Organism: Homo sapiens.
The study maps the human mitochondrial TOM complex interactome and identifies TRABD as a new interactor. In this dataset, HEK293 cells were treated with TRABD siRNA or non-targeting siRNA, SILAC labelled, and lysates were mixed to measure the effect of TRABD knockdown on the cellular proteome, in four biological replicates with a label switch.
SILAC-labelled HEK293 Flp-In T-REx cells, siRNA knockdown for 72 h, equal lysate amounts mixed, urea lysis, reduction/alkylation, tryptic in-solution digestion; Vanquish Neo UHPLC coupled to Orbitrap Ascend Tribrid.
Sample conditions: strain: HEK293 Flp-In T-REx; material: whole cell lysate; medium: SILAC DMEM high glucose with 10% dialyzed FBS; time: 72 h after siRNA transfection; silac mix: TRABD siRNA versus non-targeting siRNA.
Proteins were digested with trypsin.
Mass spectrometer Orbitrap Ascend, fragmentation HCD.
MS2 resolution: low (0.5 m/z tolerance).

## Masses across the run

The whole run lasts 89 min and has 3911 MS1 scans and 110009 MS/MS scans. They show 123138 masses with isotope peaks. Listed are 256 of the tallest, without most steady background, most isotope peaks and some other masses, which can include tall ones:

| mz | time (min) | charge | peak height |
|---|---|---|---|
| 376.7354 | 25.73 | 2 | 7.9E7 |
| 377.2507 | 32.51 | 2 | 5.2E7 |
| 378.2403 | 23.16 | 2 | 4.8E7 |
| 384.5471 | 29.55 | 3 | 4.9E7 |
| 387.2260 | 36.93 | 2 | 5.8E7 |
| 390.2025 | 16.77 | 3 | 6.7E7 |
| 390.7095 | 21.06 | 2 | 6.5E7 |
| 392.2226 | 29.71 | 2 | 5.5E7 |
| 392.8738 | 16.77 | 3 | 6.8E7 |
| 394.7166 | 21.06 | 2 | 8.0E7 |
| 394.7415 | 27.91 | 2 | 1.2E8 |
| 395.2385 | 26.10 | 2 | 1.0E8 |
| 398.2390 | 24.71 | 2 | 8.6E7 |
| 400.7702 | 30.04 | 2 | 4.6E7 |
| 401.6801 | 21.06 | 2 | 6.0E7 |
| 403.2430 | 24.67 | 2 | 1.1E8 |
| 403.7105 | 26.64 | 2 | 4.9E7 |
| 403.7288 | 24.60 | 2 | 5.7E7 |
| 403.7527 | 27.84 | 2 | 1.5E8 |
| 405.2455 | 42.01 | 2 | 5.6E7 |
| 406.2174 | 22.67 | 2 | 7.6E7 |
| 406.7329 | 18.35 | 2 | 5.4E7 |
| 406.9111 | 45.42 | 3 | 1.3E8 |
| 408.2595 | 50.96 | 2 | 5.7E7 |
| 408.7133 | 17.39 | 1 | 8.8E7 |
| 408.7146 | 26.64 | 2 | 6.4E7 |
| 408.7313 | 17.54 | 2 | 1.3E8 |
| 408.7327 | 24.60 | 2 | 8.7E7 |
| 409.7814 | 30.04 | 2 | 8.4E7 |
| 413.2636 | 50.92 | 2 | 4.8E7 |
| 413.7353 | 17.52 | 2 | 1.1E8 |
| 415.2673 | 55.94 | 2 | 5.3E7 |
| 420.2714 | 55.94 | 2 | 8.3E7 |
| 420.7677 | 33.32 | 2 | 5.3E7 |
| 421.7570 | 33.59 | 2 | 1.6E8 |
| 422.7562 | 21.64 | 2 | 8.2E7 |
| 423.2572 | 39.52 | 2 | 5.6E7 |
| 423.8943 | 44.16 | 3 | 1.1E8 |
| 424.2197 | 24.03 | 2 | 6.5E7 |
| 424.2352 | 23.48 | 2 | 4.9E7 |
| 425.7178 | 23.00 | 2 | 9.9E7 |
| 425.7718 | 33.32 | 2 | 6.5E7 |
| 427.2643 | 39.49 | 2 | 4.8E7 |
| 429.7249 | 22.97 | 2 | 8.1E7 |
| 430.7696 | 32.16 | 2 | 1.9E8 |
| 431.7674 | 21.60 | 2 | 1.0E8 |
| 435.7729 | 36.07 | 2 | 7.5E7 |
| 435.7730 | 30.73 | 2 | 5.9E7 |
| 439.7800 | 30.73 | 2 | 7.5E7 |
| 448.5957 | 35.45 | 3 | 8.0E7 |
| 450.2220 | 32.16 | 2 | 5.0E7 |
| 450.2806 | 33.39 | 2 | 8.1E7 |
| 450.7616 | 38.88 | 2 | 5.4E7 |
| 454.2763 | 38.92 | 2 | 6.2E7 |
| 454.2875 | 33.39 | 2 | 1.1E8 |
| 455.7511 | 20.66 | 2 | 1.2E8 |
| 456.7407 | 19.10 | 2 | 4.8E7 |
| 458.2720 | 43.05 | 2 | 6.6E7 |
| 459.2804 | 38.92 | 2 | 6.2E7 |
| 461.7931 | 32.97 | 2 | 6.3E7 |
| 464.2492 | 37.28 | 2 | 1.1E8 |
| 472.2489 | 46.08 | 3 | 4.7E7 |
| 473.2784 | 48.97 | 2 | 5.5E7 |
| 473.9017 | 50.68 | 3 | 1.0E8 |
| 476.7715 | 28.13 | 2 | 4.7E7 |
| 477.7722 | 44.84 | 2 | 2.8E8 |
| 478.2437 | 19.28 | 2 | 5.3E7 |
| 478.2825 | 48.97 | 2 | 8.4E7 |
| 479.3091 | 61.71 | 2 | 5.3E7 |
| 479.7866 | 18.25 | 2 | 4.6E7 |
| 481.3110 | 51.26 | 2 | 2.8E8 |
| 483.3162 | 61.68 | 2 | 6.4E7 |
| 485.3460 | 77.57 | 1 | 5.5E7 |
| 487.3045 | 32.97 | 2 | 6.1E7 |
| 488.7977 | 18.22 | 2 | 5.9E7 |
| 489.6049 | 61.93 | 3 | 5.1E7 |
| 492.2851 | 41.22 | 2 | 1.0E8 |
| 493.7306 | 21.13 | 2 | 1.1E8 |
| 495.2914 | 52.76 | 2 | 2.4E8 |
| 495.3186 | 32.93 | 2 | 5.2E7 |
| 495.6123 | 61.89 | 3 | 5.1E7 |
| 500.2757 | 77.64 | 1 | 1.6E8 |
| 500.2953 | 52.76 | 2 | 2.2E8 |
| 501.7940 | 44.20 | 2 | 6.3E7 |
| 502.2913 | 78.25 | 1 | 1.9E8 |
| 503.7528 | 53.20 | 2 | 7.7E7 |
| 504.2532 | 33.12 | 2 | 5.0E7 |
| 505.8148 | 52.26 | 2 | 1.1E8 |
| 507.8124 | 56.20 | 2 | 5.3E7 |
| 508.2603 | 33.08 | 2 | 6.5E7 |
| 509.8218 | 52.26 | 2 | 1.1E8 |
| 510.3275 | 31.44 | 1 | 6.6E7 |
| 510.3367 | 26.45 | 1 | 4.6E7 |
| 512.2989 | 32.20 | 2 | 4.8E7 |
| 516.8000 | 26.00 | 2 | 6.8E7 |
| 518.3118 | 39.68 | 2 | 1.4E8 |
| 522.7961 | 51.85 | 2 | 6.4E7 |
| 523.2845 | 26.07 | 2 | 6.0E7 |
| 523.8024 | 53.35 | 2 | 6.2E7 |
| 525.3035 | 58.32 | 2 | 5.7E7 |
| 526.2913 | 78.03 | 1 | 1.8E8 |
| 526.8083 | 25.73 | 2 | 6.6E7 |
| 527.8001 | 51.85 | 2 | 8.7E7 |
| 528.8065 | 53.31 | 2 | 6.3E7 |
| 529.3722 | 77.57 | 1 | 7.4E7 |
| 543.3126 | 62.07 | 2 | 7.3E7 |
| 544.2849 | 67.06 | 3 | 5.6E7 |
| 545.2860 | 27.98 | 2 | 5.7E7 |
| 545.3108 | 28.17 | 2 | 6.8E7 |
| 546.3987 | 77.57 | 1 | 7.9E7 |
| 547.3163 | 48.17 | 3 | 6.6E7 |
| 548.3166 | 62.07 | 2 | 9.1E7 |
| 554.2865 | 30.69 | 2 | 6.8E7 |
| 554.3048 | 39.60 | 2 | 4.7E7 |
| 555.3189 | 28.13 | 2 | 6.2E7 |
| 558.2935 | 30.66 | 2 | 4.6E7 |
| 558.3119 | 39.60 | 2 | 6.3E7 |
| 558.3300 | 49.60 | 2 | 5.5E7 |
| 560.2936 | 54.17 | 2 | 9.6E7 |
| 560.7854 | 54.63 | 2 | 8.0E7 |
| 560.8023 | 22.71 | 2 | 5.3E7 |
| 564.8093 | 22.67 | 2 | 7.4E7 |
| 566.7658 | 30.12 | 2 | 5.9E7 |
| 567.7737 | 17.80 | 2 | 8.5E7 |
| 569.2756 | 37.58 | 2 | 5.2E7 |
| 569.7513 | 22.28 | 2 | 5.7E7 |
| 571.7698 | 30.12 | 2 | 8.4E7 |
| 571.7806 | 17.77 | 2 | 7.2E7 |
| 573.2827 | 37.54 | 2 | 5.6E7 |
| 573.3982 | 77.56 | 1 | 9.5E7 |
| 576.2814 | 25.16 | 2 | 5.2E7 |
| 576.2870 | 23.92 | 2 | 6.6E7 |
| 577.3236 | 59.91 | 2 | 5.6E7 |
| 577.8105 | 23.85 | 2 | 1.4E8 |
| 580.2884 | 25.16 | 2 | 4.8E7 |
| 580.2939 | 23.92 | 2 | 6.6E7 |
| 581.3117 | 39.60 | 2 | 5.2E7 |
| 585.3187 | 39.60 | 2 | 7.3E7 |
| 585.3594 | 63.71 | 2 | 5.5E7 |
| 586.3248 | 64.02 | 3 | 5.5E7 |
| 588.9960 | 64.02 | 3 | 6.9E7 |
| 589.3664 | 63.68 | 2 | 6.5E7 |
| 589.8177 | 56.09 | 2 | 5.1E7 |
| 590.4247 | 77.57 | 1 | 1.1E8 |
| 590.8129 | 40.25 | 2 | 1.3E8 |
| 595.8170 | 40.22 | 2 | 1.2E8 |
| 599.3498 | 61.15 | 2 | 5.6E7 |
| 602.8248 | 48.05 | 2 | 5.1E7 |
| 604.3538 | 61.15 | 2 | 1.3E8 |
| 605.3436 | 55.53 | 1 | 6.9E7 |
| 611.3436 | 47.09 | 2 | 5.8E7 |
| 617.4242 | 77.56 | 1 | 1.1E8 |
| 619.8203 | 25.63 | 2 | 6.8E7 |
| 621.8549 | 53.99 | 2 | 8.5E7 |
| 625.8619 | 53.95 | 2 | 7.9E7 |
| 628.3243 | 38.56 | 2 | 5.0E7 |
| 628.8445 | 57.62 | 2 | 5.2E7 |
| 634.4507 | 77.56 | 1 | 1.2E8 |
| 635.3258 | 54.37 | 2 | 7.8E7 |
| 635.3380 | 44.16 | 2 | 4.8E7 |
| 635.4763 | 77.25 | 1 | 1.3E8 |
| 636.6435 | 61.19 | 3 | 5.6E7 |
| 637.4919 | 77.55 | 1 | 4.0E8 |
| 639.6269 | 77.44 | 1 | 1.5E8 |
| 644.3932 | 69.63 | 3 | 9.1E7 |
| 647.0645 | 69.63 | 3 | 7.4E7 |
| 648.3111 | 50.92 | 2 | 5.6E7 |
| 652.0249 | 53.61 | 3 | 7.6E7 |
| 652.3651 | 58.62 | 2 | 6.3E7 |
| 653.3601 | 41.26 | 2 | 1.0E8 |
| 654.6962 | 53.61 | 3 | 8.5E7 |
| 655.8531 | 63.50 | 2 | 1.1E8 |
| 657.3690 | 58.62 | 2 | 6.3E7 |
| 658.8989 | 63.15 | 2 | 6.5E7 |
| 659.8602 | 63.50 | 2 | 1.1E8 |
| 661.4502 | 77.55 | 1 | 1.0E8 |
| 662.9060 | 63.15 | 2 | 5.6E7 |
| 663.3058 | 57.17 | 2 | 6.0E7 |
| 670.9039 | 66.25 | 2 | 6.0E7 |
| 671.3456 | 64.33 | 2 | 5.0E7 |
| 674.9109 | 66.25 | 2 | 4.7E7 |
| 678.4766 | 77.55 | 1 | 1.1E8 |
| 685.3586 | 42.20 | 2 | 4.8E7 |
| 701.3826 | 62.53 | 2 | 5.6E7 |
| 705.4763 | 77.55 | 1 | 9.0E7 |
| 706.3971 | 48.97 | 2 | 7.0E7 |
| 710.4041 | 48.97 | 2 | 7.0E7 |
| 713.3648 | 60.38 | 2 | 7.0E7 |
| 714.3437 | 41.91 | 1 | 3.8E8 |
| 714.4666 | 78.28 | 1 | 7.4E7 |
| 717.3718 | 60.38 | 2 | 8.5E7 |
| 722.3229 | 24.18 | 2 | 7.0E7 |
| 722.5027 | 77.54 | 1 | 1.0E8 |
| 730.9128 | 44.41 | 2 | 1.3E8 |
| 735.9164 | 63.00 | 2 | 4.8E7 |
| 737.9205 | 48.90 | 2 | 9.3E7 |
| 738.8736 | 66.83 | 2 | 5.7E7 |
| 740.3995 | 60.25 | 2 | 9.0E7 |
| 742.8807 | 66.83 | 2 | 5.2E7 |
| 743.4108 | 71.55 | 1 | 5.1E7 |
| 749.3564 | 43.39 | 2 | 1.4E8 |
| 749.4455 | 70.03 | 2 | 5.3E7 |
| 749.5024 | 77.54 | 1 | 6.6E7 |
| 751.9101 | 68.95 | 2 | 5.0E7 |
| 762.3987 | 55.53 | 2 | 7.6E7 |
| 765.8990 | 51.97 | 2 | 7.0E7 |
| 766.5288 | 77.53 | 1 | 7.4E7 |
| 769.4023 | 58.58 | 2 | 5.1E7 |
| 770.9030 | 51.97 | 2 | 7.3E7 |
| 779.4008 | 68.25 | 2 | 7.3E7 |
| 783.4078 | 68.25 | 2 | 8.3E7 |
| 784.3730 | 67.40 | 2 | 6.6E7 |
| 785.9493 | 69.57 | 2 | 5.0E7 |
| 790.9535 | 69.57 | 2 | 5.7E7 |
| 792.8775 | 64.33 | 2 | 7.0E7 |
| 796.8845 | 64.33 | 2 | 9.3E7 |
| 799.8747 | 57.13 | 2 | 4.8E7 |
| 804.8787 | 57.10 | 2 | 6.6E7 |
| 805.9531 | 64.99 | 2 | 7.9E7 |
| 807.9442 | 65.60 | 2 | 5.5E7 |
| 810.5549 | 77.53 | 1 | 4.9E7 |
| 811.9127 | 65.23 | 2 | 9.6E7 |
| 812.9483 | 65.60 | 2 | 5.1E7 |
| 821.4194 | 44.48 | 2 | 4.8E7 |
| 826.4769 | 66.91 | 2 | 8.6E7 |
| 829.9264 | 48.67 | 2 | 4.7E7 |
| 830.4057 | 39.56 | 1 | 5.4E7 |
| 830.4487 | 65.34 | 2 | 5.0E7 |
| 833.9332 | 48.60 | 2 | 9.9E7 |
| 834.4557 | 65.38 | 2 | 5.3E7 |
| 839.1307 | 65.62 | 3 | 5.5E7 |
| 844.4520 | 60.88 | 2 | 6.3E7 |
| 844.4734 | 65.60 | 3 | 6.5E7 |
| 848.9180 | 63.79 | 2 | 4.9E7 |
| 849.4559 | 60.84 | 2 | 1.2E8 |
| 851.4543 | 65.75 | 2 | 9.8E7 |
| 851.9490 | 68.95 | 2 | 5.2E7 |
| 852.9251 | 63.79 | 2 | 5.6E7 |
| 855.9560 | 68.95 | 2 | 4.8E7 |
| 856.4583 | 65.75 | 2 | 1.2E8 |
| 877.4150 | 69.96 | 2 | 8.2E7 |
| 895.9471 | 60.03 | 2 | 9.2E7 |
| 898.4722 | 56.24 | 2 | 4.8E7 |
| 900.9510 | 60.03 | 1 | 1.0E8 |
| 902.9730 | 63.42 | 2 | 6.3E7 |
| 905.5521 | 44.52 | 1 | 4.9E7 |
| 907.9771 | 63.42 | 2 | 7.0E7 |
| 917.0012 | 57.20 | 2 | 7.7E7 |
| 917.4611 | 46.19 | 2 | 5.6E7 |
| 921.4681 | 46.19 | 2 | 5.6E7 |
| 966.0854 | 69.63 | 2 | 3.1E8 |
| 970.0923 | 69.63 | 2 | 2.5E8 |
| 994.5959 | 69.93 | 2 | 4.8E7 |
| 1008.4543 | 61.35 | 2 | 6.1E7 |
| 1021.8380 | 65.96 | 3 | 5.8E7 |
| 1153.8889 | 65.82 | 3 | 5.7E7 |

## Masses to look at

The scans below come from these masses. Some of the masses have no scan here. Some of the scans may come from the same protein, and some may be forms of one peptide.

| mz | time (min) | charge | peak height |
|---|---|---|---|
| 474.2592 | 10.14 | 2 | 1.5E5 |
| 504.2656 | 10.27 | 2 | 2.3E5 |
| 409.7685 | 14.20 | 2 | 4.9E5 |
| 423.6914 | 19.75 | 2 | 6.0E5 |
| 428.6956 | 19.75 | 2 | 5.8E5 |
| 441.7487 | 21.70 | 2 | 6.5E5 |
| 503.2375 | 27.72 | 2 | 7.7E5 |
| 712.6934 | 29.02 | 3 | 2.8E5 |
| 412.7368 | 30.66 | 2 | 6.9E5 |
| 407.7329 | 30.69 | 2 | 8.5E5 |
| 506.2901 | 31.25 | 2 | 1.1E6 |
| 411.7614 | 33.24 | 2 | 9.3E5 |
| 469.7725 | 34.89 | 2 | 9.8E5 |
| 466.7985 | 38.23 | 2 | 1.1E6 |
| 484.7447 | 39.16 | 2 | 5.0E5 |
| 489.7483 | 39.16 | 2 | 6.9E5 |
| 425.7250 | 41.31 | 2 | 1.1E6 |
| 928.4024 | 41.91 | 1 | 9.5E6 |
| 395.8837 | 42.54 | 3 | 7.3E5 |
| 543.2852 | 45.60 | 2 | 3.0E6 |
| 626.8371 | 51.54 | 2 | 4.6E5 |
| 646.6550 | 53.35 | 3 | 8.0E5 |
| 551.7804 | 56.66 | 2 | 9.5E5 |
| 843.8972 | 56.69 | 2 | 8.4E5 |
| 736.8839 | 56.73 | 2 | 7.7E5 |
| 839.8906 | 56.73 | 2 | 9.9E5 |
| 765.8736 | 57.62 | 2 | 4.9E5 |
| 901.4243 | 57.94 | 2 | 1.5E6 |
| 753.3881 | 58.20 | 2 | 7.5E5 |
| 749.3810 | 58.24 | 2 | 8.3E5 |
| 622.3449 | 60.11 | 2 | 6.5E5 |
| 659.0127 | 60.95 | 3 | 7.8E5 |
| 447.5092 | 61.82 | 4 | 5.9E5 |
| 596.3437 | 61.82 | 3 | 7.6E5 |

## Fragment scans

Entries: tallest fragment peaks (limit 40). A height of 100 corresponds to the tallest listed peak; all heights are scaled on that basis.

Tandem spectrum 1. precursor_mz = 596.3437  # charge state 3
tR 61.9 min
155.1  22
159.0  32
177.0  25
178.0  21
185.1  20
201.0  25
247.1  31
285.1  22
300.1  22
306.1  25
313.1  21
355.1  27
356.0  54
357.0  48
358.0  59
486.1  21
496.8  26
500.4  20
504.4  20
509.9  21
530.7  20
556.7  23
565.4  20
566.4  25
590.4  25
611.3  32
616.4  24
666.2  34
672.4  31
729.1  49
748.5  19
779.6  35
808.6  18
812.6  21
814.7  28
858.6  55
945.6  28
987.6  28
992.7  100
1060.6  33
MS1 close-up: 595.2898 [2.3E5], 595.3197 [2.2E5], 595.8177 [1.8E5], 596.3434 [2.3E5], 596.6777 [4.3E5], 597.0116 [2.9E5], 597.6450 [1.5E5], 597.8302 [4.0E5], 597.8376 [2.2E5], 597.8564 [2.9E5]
Peptide matches:
1. SAATLITHPFHVITLR(+10.01) - 99%
Peak assignments: 159.0 b_2, 185.1 y_1, 306.1 y_5^2, 313.1 b_4-H2O, 496.8 y_8^2, 565.4 y_9^2, 590.4 precursor-H2O^3, 611.3 y_5, 672.4 y_11^2, 729.1 y_12^2, 748.5 y_6, 779.6 y_13^2, 992.7 y_8

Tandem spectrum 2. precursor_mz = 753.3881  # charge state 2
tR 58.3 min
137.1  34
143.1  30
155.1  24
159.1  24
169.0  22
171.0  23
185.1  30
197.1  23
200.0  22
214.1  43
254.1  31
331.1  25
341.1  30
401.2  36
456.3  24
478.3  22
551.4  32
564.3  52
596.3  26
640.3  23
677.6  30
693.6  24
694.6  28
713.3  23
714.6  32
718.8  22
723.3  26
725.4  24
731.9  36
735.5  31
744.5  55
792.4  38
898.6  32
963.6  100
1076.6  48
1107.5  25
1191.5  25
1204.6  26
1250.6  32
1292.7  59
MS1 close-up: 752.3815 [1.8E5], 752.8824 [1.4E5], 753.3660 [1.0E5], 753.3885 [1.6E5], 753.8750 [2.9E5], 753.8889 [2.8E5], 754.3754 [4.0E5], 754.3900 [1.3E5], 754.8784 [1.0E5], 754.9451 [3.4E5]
Peptide matches:
1. VNTDLGNDLYFVK(+8.01) - 99%
Peak assignments: 137.1 y_1-H2O, 155.1 y_1, 197.1 b_2-NH3, 214.1 b_2, 254.1 y_2, 401.2 y_3, 564.3 y_4, 596.3 y_10^2, 677.6 y_5, 744.5 precursor-H2O^2, 792.4 y_6, 963.6 y_8, 1076.6 y_9, 1191.5 y_10, 1292.7 y_11

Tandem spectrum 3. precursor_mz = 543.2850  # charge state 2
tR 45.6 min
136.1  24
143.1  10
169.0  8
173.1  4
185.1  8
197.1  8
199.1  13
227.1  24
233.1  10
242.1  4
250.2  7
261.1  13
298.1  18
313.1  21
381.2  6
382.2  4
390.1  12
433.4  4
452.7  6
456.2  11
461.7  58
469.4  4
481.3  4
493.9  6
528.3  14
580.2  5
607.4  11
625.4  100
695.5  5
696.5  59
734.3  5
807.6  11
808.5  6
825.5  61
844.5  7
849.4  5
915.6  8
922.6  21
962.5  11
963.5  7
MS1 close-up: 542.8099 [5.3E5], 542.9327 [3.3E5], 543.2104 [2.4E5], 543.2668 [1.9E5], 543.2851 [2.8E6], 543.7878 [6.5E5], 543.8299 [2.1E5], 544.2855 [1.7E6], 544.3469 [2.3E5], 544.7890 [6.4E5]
Peptide matches:
1. YPEAPPFVR(+10.01) - 99%
Peak assignments: 185.1 y_1, 233.1 a_2, 261.1 b_2, 313.1 y_5^2, 390.1 b_3, 461.7 y_8^2, 528.3 y_4, 607.4 y_5-H2O, 625.4 y_5, 696.5 y_6, 807.6 y_7-H2O, 825.5 y_7, 922.6 y_8

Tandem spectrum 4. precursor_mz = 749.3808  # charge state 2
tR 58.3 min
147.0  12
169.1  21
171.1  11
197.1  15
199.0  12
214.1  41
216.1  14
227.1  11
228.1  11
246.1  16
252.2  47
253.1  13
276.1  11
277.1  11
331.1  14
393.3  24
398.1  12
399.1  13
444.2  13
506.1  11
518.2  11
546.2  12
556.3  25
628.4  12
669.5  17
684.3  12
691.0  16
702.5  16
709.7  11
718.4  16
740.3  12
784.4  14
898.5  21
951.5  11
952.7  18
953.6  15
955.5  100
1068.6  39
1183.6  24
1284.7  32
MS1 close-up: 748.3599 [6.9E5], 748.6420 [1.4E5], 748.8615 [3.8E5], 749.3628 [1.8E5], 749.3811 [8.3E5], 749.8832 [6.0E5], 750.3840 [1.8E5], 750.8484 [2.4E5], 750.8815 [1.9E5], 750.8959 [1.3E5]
Relative to scan 2, this peptide measures about 8.01 Da lighter. Shared peaks include that scan's b_2. Shifted by that mass: that scan's y_1 to 147.0, y_2 to 246.1, y_3 to 393.3, y_4 to 556.3, y_5 to 669.5.
Peptide matches:
1. VNTDLGNDLYFVK - 99%
Peak assignments: 147.0 y_1, 197.1 b_2-NH3, 214.1 b_2, 228.1 y_2-H2O, 246.1 y_2, 393.3 y_3, 556.3 y_4, 669.5 y_5, 691.0 y_12-H2O^2, 740.3 precursor-H2O^2, 784.4 y_6, 898.5 y_7, 955.5 y_8, 1068.6 y_9, 1183.6 y_10, 1284.7 y_11

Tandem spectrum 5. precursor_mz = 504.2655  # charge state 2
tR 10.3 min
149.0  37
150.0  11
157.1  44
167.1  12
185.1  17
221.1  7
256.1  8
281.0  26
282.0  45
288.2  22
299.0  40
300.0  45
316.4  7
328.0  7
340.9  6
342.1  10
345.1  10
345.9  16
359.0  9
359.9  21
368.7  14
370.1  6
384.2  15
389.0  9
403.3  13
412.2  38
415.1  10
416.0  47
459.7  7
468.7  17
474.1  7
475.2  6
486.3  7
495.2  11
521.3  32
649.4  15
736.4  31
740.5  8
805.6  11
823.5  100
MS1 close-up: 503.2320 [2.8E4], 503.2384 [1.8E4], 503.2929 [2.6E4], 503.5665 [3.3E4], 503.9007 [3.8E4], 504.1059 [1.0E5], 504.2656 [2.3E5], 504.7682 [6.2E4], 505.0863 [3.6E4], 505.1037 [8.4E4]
Peptide matches:
1. ALSSQHQAR(+10.01) - 99%
Peak assignments: 157.1 a_2, 167.1 b_2-H2O or y_1-H2O, 185.1 y_1 or b_2, 256.1 y_2, 359.0 b_4, 359.9 y_6-H2O^2, 368.7 y_6^2, 384.2 y_3, 403.3 y_7-H2O^2 or b_8-H2O^2, 412.2 y_7^2 or b_8^2, 459.7 y_8-H2O^2, 468.7 y_8^2, 495.2 precursor-H2O^2, 521.3 y_4, 649.4 y_5, 736.4 y_6, 805.6 b_8-H2O or y_7-H2O, 823.5 y_7

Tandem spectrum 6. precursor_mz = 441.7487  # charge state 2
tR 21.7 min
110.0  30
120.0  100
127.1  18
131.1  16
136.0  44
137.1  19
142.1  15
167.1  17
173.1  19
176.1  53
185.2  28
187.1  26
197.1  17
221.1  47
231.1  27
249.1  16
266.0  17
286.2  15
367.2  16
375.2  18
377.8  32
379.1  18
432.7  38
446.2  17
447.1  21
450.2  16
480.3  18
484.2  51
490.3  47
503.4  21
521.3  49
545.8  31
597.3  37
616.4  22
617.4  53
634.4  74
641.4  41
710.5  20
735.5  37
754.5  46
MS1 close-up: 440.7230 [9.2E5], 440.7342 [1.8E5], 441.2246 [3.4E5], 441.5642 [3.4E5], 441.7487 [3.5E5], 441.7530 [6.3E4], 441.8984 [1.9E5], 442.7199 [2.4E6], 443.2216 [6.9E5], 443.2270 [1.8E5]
Peptide matches:
1. FTLAGHTK(+8.01) - 99%
Peak assignments: 110.0 Imm-H, 221.1 a_2, 231.1 b_2-H2O, 249.1 b_2, 375.2 y_3-H2O, 432.7 precursor-H2O^2, 450.2 y_4, 490.3 b_5, 503.4 y_5-H2O, 521.3 y_5, 616.4 y_6-H2O, 634.4 y_6, 710.5 b_7-H2O, 735.5 y_7

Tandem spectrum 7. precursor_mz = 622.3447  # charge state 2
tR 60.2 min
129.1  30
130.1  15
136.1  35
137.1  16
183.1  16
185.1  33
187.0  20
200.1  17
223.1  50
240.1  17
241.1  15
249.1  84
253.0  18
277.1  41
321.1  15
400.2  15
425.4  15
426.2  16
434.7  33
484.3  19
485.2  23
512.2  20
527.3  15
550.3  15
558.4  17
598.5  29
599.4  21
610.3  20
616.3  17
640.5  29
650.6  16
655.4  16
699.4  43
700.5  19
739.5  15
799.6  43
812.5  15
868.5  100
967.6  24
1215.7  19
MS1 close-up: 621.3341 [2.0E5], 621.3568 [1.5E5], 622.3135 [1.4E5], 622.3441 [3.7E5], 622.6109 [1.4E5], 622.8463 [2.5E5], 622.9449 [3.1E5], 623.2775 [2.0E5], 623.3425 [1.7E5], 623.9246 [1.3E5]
Peptide matches:
1. YIVPMLTVDGK(+8.01) - 99%
Peak assignments: 249.1 a_2, 277.1 b_2, 321.1 y_6^2, 426.2 y_4, 434.7 y_8^2, 484.3 y_9^2, 527.3 y_5, 640.5 y_6, 699.4 b_6-H2O, 700.5 b_6-H2O isotope, 868.5 y_8, 967.6 y_9

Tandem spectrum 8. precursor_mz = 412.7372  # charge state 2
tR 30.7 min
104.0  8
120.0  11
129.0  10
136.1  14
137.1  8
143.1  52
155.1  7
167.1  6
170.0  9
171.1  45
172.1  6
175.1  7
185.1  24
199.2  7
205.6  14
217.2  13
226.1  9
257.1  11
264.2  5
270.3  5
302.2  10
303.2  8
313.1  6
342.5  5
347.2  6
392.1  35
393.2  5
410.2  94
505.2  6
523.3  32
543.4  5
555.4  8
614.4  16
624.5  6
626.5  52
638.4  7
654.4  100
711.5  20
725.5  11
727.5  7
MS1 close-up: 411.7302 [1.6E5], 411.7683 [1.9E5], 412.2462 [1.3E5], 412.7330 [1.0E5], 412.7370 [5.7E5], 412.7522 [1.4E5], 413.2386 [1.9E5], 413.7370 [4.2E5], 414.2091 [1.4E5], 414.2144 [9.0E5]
Peptide matches:
1. AVMLPGAR(+10.01) - 99%
Peak assignments: 104.0 Imm-M, 143.1 a_2, 167.1 y_1-H2O, 171.1 b_2, 185.1 y_1, 205.6 y_4^2, 302.2 b_3, 313.1 y_3, 410.2 y_4, 505.2 y_5-H2O, 523.3 y_5, 654.4 y_6

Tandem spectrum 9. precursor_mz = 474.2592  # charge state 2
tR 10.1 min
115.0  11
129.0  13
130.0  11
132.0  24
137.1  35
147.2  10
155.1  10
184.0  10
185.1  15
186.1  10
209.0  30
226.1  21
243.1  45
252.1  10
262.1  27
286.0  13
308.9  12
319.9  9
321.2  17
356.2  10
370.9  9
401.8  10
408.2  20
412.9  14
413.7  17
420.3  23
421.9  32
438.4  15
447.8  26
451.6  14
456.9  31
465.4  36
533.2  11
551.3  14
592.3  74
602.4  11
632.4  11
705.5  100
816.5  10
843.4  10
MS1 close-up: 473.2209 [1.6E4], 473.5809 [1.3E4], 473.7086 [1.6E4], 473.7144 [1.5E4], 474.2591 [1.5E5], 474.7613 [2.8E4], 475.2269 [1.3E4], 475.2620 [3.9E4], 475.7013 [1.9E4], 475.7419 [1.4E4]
Peptide matches:
1. NQIGDK(+8.01)EK(+8.01) - 99%
Peak assignments: 137.1 y_1-H2O, 155.1 y_1, 226.1 b_2-NH3, 243.1 b_2, 356.2 b_3, 420.3 y_3, 465.4 precursor-H2O^2, 592.3 y_5, 705.5 y_6, 816.5 y_7-NH3

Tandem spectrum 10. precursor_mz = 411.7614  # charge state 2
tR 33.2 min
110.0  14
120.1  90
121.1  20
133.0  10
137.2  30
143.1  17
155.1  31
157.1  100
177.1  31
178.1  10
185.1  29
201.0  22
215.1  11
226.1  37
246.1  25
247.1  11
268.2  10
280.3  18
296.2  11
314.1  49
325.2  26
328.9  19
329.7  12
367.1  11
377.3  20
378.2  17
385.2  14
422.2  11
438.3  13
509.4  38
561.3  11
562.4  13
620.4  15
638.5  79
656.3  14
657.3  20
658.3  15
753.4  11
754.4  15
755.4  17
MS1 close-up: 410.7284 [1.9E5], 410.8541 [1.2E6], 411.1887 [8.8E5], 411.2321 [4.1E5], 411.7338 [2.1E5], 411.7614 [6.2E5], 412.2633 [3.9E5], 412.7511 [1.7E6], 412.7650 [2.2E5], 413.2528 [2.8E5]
Peptide matches:
1. ALEALVAK(+8.01) - 99%
Peak assignments: 137.2 y_1-H2O, 155.1 y_1, 157.1 a_2, 185.1 b_2, 226.1 y_2, 296.2 b_3-H2O, 314.1 b_3, 325.2 y_3, 385.2 b_4, 438.3 y_4, 509.4 y_5, 638.5 y_6

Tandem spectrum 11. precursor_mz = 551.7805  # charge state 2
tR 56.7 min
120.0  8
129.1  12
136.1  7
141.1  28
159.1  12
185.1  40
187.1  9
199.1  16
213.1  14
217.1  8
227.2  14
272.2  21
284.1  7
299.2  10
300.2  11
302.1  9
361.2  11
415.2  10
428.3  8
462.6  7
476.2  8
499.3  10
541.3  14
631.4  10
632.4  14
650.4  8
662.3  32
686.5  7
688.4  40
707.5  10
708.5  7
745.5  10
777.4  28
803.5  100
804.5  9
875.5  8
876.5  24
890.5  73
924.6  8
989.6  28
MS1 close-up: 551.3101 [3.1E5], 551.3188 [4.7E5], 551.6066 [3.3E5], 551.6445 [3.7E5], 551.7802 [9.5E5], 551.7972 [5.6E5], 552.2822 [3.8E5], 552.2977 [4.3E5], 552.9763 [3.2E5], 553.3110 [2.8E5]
Peptide matches:
1. LWDFIENR(+10.01) - 99%
Peak assignments: 120.0 Imm-F, 159.1 Imm-W, 185.1 y_1, 272.2 a_2, 299.2 y_2, 300.2 b_2, 415.2 b_3, 428.3 y_3, 541.3 y_4, 688.4 y_5, 803.5 y_6, 804.5 y_6 isotope, 890.5 a_7, 989.6 y_7

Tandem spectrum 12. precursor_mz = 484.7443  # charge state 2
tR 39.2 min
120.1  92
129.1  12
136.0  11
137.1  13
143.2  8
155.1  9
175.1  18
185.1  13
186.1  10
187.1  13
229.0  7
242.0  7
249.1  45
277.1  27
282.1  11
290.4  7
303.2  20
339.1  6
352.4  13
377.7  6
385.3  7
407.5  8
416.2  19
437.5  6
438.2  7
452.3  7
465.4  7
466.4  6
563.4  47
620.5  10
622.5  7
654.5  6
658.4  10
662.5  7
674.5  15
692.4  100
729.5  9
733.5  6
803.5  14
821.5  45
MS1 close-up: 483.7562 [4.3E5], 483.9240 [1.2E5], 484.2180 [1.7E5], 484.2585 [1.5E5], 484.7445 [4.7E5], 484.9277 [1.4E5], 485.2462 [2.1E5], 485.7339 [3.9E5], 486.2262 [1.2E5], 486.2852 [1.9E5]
Peptide matches:
1. FEEFLQR - 99%
Peak assignments: 175.1 y_1, 249.1 a_2, 277.1 b_2, 282.1 y_4^2, 303.2 y_2, 416.2 y_3, 563.4 y_4, 674.5 y_5-H2O, 692.4 y_5, 803.5 y_6-H2O, 821.5 y_6

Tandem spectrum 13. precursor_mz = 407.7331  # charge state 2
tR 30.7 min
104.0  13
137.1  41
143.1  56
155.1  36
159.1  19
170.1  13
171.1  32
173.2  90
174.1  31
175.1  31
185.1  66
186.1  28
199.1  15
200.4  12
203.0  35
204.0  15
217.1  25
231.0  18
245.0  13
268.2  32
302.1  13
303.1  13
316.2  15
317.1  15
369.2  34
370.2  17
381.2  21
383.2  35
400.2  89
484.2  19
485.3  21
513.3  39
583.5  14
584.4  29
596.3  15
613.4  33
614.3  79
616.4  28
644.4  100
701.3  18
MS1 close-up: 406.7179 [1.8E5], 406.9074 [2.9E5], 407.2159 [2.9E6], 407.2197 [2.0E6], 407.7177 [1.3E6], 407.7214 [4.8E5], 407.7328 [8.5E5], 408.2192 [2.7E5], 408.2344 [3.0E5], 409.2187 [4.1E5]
Relative to scan 8, the neutral mass is about 10.01 Da lighter. Recurring here: scan 8's b_2 and b_3. Shifted by that mass: that scan's y_4 to 400.2, y_5 to 513.3, y_6 to 644.4.
Peptide matches:
1. AVMLPGAR - 98%
Peak assignments: 104.0 Imm-M, 143.1 a_2, 171.1 b_2, 302.1 b_3, 400.2 y_4, 513.3 y_5, 644.4 y_6

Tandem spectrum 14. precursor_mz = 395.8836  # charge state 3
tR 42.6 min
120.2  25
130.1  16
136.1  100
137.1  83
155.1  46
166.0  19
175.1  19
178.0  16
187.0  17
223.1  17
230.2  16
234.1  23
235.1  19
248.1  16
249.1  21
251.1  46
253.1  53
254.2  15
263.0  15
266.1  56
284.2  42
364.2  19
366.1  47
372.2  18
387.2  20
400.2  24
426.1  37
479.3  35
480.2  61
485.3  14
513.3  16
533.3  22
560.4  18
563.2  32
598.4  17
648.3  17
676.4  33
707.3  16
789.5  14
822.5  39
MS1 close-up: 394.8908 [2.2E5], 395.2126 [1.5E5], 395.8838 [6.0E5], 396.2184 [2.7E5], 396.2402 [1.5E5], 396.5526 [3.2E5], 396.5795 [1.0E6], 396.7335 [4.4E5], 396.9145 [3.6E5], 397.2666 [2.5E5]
Peptide matches:
1. ILHDFYIEK(+8.01) - 99%
Peak assignments: 120.2 Imm-F, 136.1 Imm-Y, 155.1 y_1, 284.2 y_2, 364.2 b_3, 479.3 b_4, 480.2 y_7^2, 560.4 y_4, 707.3 y_5, 789.5 b_6, 822.5 y_6

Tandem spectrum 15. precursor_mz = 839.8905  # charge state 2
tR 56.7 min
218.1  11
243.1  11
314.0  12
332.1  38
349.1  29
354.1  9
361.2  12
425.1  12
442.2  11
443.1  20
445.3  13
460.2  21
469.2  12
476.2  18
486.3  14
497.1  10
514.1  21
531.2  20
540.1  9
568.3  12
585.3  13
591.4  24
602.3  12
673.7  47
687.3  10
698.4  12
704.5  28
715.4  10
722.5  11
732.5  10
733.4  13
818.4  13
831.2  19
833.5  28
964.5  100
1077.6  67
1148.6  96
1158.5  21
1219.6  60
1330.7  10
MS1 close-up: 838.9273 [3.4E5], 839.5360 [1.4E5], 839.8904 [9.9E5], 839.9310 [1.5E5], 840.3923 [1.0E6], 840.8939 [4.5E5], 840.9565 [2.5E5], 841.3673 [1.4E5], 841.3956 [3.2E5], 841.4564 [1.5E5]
Peptide matches:
1. C(+57.02)GNQAAIMELDDTLK - 99%
Peak assignments: 218.1 b_2, 314.0 b_3-H2O, 332.1 b_3, 361.2 y_3, 442.2 b_4-H2O, 443.1 b_4-NH3, 460.2 b_4, 476.2 y_4, 514.1 b_5-NH3, 531.2 b_5, 585.3 b_6-NH3, 591.4 y_5, 602.3 b_6, 687.3 a_7 or y_6-NH3, 698.4 b_7-NH3, 704.5 y_6, 715.4 b_7, 722.5 y_13-H2O^2, 818.4 a_8, 831.2 precursor-H2O^2, 833.5 y_7, 964.5 y_8, 1077.6 y_9, 1148.6 y_10, 1219.6 y_11, 1330.7 y_12-NH3

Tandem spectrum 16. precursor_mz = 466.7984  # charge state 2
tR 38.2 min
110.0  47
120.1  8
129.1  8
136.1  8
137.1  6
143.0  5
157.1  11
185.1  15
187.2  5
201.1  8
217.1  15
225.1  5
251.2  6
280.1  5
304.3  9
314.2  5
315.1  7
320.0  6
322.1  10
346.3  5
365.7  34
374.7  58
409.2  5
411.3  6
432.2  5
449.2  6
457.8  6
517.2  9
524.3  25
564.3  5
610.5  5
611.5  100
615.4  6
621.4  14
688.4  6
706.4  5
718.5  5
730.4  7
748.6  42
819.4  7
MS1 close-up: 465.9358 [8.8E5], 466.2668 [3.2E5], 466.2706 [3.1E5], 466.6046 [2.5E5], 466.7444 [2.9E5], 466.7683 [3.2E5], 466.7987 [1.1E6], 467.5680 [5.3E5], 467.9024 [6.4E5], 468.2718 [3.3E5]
Peptide matches:
1. ALHSLLLR(+10.01) - 99%
Peak assignments: 110.0 Imm-H, 157.1 a_2, 185.1 y_1 or b_2, 280.1 y_2-H2O, 304.3 b_3-H2O, 322.1 b_3, 365.7 y_6-H2O^2 or b_7-H2O^2, 374.7 y_6^2 or b_7^2, 409.2 b_4, 411.3 y_3, 457.8 precursor-H2O^2, 524.3 y_4, 611.5 y_5, 748.6 y_6

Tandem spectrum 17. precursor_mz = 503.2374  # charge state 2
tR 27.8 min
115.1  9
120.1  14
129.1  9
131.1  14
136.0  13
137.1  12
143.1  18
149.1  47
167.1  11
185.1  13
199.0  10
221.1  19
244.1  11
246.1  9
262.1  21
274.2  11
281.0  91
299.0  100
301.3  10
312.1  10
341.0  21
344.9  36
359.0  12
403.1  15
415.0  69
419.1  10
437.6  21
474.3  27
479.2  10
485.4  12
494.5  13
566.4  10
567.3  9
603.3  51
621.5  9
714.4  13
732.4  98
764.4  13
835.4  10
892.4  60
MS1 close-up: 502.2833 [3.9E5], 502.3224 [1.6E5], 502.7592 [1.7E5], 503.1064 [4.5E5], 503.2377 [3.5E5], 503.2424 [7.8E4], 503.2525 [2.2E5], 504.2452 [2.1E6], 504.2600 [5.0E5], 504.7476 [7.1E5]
Peptide matches:
1. IC(+57.02)EEAFAR(+10.01) - 99%
Peak assignments: 120.1 Imm-F, 167.1 y_1-H2O, 185.1 y_1, 246.1 a_2, 274.2 b_2, 403.1 b_3 or y_3, 474.3 y_4, 494.5 precursor-H2O^2, 603.3 y_5, 714.4 y_6-H2O, 732.4 y_6, 892.4 y_7

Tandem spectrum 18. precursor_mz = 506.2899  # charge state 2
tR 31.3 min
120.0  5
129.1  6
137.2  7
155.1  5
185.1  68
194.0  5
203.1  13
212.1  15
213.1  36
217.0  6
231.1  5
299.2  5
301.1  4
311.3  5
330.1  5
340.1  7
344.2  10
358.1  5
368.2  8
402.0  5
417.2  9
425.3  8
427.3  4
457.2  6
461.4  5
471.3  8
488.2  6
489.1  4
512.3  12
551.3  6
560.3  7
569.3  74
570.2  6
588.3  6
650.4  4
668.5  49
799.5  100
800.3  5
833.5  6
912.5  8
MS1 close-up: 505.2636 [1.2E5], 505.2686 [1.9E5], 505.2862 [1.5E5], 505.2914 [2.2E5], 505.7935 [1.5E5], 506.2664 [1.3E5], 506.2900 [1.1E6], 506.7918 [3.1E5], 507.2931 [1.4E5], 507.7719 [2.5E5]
Peptide matches:
1. VIMVGSGGVGK(+8.01) - 99%
Peak assignments: 137.2 y_1-H2O, 155.1 y_1, 185.1 a_2, 212.1 y_2, 213.1 b_2 or y_5^2, 311.3 y_3, 344.2 b_3, 368.2 y_4, 512.3 y_6, 551.3 y_7-H2O, 569.3 y_7, 570.2 y_7 isotope, 650.4 y_8-H2O, 668.5 y_8, 799.5 y_9, 912.5 y_10

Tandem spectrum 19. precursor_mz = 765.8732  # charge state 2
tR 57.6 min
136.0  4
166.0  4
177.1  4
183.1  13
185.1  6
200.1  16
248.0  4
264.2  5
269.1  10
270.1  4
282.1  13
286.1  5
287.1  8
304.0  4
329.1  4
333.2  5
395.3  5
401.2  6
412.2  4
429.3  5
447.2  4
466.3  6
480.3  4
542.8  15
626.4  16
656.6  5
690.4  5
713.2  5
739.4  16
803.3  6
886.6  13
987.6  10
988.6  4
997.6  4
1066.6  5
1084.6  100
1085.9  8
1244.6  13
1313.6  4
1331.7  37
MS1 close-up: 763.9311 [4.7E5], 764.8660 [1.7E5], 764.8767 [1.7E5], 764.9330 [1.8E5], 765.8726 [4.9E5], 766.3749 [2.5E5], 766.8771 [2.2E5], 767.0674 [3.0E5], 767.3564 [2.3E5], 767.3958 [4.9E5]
Peptide matches:
1. AQSC(+57.02)PTFLC(+57.02)ALPR(+10.01) - 99%
Peak assignments: 183.1 b_2-NH3, 185.1 y_1, 200.1 b_2, 264.2 y_2-H2O, 269.1 b_3-H2O, 282.1 y_2, 287.1 b_3, 395.3 y_3, 429.3 b_4-H2O, 447.2 b_4, 466.3 y_4, 542.8 y_9^2, 626.4 y_5, 739.4 y_6, 886.6 y_7, 987.6 y_8, 988.6 y_8 isotope, 1066.6 y_9-H2O, 1084.6 y_9, 1244.6 y_10, 1313.6 y_11-H2O, 1331.7 y_11

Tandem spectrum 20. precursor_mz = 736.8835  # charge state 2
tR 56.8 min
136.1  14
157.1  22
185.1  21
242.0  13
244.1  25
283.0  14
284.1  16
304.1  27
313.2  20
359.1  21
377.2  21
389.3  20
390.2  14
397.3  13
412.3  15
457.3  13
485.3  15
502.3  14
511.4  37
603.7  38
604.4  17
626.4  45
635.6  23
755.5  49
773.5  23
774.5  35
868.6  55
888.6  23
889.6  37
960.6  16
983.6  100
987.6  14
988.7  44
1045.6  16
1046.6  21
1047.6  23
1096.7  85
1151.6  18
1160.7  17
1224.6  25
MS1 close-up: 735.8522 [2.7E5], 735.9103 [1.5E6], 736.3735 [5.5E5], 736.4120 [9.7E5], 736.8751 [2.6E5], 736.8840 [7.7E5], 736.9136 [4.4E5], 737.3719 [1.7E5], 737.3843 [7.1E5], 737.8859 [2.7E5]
Peptide matches:
1. FTQLDLEDVQVR(+10.01) - 99%
Peak assignments: 185.1 y_1, 284.1 y_2, 359.1 b_3-H2O, 377.2 b_3, 412.3 y_3, 511.4 y_4, 626.4 y_5, 755.5 y_6, 868.6 y_7, 983.6 y_8, 1096.7 y_9, 1224.6 y_10

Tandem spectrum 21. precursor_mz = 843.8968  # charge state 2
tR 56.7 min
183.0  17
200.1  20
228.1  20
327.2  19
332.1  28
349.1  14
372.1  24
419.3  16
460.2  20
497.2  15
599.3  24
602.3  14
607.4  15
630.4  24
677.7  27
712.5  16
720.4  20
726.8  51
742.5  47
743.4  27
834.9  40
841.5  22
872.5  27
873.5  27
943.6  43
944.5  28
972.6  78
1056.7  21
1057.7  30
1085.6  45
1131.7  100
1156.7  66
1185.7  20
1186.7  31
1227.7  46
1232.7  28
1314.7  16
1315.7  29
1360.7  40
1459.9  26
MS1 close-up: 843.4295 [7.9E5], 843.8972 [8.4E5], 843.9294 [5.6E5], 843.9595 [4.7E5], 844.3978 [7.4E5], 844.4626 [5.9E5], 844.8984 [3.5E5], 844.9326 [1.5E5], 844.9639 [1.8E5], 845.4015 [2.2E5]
Compared with scan 15, the neutral mass is about 8.01 Da heavier. Shared peaks include scan 15's b_3, b_4 and b_6. Shifted by that mass: that scan's y_5 to 599.3, y_6 to 712.5, y_7 to 841.5, y_8 to 972.6, y_9 to 1085.6.
Peptide matches:
1. C(+57.02)GNQAAIMELDDTLK(+8.01) - 99%
Peak assignments: 200.1 b_2-H2O, 332.1 b_3, 460.2 b_4, 599.3 y_5, 602.3 b_6, 712.5 y_6, 834.9 precursor-H2O^2, 841.5 y_7, 972.6 y_8, 1085.6 y_9, 1156.7 y_10, 1227.7 y_11

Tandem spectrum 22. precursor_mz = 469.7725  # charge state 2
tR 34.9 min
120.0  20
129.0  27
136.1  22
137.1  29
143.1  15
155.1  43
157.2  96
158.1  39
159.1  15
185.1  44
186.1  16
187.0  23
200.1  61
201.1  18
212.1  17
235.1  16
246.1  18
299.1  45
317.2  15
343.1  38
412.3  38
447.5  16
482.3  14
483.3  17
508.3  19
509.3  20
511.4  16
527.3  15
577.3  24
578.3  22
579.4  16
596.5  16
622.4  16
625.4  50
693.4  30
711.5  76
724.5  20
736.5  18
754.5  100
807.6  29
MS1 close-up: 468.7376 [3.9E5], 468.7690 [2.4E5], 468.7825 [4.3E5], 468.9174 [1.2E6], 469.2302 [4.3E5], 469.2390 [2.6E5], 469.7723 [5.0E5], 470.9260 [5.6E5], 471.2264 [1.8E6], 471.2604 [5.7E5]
Peptide matches:
1. ALENVLSGK(+8.01) - 99%
Peak assignments: 137.1 y_1-H2O, 155.1 y_1, 157.2 a_2, 185.1 b_2, 212.1 y_2, 299.1 y_3, 412.3 y_4, 509.3 b_5-H2O, 511.4 y_5, 527.3 b_5, 622.4 b_6-H2O, 625.4 y_6, 754.5 y_7

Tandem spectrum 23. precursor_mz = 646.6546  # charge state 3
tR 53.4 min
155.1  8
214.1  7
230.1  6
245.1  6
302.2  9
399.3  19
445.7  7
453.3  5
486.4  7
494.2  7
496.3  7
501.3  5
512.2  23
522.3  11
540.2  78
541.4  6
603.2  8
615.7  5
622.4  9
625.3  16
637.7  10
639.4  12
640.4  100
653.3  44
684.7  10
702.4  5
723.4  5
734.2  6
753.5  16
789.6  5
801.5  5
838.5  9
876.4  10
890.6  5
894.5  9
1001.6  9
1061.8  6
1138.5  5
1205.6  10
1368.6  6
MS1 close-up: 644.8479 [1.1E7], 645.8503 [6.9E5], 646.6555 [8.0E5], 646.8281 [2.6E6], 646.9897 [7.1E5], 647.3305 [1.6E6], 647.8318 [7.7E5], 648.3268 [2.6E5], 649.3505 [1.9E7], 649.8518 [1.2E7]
Peptide matches:
1. QITQVYGFYDEC(+57.02)LR(+10.01)K(+8.01) - 99%
Peak assignments: 155.1 y_1, 214.1 a_2, 453.3 b_4-H2O, 501.3 y_7^2, 540.2 b_13^3, 603.2 y_9^2, 640.4 precursor-H2O^3, 684.7 y_10^2, 723.4 y_5, 734.2 y_11^2, 838.5 y_6, 1001.6 y_7, 1205.6 y_9, 1368.6 y_10

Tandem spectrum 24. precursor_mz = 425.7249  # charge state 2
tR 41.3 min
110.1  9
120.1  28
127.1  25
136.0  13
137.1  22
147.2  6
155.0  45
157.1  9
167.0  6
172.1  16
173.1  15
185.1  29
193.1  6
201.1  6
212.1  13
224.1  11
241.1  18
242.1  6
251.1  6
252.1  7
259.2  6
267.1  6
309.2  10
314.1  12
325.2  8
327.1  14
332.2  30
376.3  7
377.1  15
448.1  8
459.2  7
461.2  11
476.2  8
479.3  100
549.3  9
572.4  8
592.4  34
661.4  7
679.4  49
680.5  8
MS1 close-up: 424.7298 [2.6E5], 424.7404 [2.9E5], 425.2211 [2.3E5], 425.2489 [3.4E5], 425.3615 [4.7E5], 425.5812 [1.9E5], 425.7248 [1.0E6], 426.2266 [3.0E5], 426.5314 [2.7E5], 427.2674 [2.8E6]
Peptide matches:
1. GNSLFFR(+10.01) - 99%
Peak assignments: 120.1 Imm-F, 155.0 b_2-NH3, 167.0 y_1-H2O, 172.1 b_2, 185.1 y_1, 241.1 b_3-H2O, 259.2 b_3, 314.1 y_2-H2O, 332.2 y_2, 461.2 y_3-H2O, 479.3 y_3, 592.4 y_4, 661.4 y_5-H2O, 679.4 y_5, 680.5 y_5 isotope

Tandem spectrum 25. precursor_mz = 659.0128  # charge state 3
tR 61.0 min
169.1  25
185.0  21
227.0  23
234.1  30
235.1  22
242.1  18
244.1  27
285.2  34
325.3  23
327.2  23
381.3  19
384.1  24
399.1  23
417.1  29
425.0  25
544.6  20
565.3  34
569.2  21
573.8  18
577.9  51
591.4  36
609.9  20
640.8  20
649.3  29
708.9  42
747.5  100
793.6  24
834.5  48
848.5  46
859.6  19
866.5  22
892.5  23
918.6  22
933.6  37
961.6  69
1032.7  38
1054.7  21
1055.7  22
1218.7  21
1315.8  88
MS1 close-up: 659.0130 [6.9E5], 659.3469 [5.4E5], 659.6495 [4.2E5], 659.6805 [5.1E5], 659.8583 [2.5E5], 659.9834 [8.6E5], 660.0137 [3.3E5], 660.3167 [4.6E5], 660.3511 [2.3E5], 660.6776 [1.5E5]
Peptide matches:
1. DQPAFTPSGILTPHALGSR(+10.01) - 99%
Peak assignments: 185.0 y_1, 227.0 b_2-NH3, 244.1 b_2, 384.1 a_4, 425.0 y_8^2, 609.9 y_12^2, 708.9 y_14^2, 747.5 y_7, 848.5 y_8, 866.5 y_17^2, 961.6 y_9, 1218.7 y_12, 1315.8 y_13

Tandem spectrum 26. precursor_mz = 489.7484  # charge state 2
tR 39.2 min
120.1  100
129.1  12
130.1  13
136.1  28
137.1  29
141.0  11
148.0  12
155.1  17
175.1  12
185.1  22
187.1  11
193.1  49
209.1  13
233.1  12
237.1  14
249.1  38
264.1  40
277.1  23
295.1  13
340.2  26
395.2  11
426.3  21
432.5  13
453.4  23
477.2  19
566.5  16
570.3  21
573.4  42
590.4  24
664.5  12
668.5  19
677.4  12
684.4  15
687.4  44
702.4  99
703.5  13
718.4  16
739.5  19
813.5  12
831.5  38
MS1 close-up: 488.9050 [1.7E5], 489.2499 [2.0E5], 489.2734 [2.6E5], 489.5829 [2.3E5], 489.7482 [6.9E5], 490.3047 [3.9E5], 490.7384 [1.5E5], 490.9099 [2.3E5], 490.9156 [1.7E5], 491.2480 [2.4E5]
Compared with scan 12, this peptide measures about 10.01 Da heavier. Shared peaks include that scan's b_2. Moved by the same mass: scan 12's y_1 to 185.1, y_3 to 426.3, y_4 to 573.4, y_5 to 702.4, y_6 to 831.5.
Peptide matches:
1. FEEFLQR(+10.01) - 99%
Peak assignments: 185.1 y_1, 249.1 a_2, 277.1 b_2, 426.3 y_3, 573.4 y_4, 684.4 y_5-H2O, 702.4 y_5, 703.5 y_5 isotope, 831.5 y_6

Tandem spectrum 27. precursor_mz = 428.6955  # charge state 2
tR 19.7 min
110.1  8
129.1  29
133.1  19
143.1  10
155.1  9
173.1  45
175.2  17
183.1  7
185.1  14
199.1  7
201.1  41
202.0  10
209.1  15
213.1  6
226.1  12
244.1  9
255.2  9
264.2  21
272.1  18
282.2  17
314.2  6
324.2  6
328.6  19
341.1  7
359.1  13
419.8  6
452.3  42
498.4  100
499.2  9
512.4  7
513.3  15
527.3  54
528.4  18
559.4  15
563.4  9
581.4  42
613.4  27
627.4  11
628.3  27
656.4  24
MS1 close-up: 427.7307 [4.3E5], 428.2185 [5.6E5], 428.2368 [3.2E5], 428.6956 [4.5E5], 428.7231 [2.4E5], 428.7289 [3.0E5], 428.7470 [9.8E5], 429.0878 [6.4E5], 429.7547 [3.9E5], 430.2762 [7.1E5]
Peptide matches:
1. DC(+57.02)EGLPR(+10.01) - 80%
2. other - 20%
Peak assignments: 185.1 y_1, 264.2 y_2-H2O, 282.2 y_2, 419.8 precursor-H2O^2, 452.3 y_4, 563.4 y_5-H2O, 581.4 y_5

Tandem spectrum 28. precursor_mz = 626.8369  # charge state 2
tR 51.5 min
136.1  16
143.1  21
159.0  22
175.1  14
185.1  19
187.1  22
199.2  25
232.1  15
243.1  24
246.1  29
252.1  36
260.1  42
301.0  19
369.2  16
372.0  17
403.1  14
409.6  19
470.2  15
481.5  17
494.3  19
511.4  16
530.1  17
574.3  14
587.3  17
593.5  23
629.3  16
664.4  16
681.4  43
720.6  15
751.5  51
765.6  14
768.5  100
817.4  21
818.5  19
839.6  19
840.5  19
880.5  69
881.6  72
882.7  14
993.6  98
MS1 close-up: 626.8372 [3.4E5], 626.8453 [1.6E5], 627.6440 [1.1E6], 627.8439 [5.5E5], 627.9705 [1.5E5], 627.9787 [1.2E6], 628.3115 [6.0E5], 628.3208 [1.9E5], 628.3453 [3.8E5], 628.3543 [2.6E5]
Peptide matches:
1. VC(+57.02)LESAVELPK(+8.01) - 99%
Peak assignments: 232.1 a_2, 252.1 y_2, 260.1 b_2, 494.3 y_4, 593.5 y_5, 664.4 y_6, 751.5 y_7, 880.5 y_8, 993.6 y_9

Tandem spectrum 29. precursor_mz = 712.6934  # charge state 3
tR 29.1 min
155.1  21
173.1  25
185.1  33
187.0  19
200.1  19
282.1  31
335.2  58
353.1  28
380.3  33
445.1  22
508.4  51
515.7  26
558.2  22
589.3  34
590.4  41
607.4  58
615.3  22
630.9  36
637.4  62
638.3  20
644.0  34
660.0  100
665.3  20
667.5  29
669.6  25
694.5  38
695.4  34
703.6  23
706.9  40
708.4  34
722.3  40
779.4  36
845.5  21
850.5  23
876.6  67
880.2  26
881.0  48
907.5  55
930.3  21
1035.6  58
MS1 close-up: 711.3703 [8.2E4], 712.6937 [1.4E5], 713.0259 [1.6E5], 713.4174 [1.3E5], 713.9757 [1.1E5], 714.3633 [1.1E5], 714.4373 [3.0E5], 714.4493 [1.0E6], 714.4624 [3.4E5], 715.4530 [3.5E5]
Peptide matches:
1. LR(+10.01)GDAAAGPGPGAGAGAAAEPEPR(+10.01) - 99%
Peak assignments: 185.1 y_1, 282.1 y_2, 508.4 y_4, 515.7 b_12^2, 615.3 b_15^2, 630.9 y_14^2, 637.4 y_5, 638.3 y_5 isotope, 644.0 b_16^2, 665.3 b_7, 706.9 precursor-H2O^3, 708.4 y_6, 722.3 b_8, 779.4 y_7, 850.5 y_8, 876.6 b_10, 907.5 y_9, 1035.6 y_11

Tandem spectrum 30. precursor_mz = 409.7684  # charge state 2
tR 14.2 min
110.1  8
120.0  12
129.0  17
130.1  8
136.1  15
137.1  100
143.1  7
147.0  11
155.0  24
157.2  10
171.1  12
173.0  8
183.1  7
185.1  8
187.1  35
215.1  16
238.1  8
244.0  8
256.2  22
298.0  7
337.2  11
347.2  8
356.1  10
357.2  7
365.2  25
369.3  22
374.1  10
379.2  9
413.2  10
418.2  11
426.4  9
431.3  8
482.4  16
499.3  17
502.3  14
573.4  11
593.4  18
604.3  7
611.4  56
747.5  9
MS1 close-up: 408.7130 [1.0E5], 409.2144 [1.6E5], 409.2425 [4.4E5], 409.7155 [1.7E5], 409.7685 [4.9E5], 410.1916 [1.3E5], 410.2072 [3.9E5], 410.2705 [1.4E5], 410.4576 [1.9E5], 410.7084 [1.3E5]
Peptide matches:
1. AK(+8.01)EILTK(+8.01) - 99%
Peak assignments: 137.1 y_1-H2O, 155.0 y_1, 238.1 y_2-H2O, 256.2 y_2, 337.2 b_3, 369.3 y_3, 482.4 y_4, 593.4 y_5-H2O, 611.4 y_5, 747.5 y_6

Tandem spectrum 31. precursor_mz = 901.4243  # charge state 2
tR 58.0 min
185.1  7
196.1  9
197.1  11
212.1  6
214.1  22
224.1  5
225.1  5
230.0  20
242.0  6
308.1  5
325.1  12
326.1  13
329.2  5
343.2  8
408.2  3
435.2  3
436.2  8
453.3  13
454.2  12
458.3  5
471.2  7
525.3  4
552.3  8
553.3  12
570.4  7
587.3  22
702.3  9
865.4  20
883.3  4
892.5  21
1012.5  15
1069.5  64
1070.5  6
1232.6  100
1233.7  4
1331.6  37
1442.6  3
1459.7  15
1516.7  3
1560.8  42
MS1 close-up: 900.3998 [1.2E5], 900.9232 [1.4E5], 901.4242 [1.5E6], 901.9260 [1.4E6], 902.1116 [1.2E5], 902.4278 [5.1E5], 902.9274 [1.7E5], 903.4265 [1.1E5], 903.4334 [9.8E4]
Compared with scan 23, this peptide measures about 136.11 Da lighter. Moved by the same mass: scan 23's y_5 to 587.3 (y_4 here), y_6 to 702.3 (y_5 here), y_7 to 865.4 (y_6 here), y_9 to 1069.5 (y_8 here), y_10 to 1232.6 (y_9 here).
Peptide matches:
1. QITQVYGFYDEC(+57.02)LR(+10.01) - 99%
Peak assignments: 185.1 y_1, 214.1 a_2, 224.1 b_2-H2O, 325.1 b_3-H2O, 326.1 b_3-NH3, 343.2 b_3, 453.3 b_4-H2O, 458.3 y_3, 471.2 b_4, 552.3 b_5-H2O, 553.3 b_5-NH3, 570.4 b_5, 587.3 y_4, 702.3 y_5, 865.4 y_6, 892.5 precursor-H2O^2, 1012.5 y_7, 1069.5 y_8, 1070.5 y_8 isotope, 1232.6 y_9, 1233.7 y_9 isotope, 1331.6 y_10, 1442.6 y_11-NH3, 1459.7 y_11, 1560.8 y_12

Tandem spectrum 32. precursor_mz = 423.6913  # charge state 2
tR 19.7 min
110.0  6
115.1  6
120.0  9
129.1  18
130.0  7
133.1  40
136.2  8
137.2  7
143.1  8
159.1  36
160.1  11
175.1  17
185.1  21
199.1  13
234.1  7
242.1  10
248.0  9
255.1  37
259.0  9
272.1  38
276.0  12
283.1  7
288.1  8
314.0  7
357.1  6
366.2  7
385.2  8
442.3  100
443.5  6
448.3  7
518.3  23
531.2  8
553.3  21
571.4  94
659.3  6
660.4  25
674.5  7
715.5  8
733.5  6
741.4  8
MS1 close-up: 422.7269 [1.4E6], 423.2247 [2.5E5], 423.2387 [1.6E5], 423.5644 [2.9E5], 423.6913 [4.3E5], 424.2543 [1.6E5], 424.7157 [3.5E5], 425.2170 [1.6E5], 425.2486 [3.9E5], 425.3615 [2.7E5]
Peptide matches:
1. DC(+57.02)EGLPR - 99%
Peak assignments: 175.1 y_1, 248.0 a_2, 255.1 y_2-NH3, 259.0 b_2-NH3, 272.1 y_2, 276.0 b_2, 366.2 y_6^2, 385.2 y_3, 442.3 y_4, 443.5 y_4 isotope, 553.3 y_5-H2O, 571.4 y_5

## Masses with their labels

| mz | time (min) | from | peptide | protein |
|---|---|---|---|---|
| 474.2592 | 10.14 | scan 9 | NQIGDK(+8.01)EK(+8.01) | HSPA5 |
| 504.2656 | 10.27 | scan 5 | ALSSQHQAR(+10.01) | HSPA5 |
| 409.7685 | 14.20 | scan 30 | AK(+8.01)EILTK(+8.01) | PPP2CA (or a close relative) |
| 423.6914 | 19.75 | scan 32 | DC(+57.02)EGLPR | XRN2 |
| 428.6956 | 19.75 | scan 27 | DC(+57.02)EGLPR(+10.01) (uncertain) | XRN2, if the peptide is right |
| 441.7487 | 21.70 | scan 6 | FTLAGHTK(+8.01) | WDR5 |
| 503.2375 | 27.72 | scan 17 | IC(+57.02)EEAFAR(+10.01) | OGDH |
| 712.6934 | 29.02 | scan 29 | LR(+10.01)GDAAAGPGPGAGAGAAAEPEPR(+10.01) | NXN |
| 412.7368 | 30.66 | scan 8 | AVMLPGAR(+10.01) | XRN2 |
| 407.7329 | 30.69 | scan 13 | AVMLPGAR | XRN2 |
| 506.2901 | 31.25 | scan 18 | VIMVGSGGVGK(+8.01) | RALA (or a close relative) |
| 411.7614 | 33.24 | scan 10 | ALEALVAK(+8.01) | AKR1A1 |
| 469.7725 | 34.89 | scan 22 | ALENVLSGK(+8.01) | NDUFA2 |
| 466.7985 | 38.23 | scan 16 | ALHSLLLR(+10.01) | PAFAH1B3 |
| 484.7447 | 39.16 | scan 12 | FEEFLQR | OGDH |
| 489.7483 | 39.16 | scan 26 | FEEFLQR(+10.01) | OGDH |
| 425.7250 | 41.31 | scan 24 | GNSLFFR(+10.01) | MTCH2 |
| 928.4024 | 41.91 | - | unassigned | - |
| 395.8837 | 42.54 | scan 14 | ILHDFYIEK(+8.01) | RPAP3 |
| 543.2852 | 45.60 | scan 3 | YPEAPPFVR(+10.01) | UBE2V1 |
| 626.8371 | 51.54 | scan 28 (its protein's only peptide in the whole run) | VC(+57.02)LESAVELPK(+8.01) | BRCC3 (rests on one peptide) |
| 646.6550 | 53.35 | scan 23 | QITQVYGFYDEC(+57.02)LR(+10.01)K(+8.01) | PPP2CA (or a close relative) |
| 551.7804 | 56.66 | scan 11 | LWDFIENR(+10.01) | MKRN2 |
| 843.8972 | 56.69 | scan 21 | C(+57.02)GNQAAIMELDDTLK(+8.01) | PPP2CA (or a close relative) |
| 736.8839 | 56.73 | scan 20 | FTQLDLEDVQVR(+10.01) | SMC4 |
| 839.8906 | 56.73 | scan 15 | C(+57.02)GNQAAIMELDDTLK | PPP2CA (or a close relative) |
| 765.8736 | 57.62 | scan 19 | AQSC(+57.02)PTFLC(+57.02)ALPR(+10.01) | ATPAF1 |
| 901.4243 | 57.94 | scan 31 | QITQVYGFYDEC(+57.02)LR(+10.01) | PPP2CA (or a close relative) |
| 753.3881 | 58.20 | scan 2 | VNTDLGNDLYFVK(+8.01) | LEO1 |
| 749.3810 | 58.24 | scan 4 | VNTDLGNDLYFVK | LEO1 |
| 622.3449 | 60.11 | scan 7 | YIVPMLTVDGK(+8.01) | AKR1A1 |
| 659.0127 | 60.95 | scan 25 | DQPAFTPSGILTPHALGSR(+10.01) | XRN2 |
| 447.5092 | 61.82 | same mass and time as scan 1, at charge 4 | SAATLITHPFHVITLR(+10.01) | MTCH2 |
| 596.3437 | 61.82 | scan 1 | SAATLITHPFHVITLR(+10.01) | MTCH2 |

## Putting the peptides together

- Scans 1 and 24: 2 peptides of Mitochondrial carrier homolog 2 (MTCH2, Q9Y6C9). These scans cover residues 132-147 and 281-287 of its 303 residues.
- Scans 5 and 9: 2 peptides of Endoplasmic reticulum chaperone BiP (HSPA5, P11021). These scans cover residues 298-306 and 574-581 of its 654 residues.
- Scans 7 and 10: 2 peptides of Aldo-keto reductase family 1 member A1 (AKR1A1, P14550). These scans cover residues 146-153 and 298-308 of its 325 residues.
- Scans 8, 13, 25 and 32: 3 peptides of 5'-3' exoribonuclease 2 (XRN2, Q9H0D6). These scans cover residues 275-281, 428-446 and 768-775 of its 950 residues. Scan 27 may belong here too.
- Scans 12, 17 and 26: 2 peptides of 2-oxoglutarate dehydrogenase complex component E1 (OGDH, Q02218). These scans cover residues 264-270 and 565-572 of its 1023 residues.
- Scans 15, 21, 23, 30 and 31: 4 peptides of Serine/threonine-protein phosphatase 2A catalytic subunit alpha isoform (PPP2CA, P67775). These scans cover residues 35-41, 122-136 and 269-283 of its 309 residues. Each could also come from a close relative.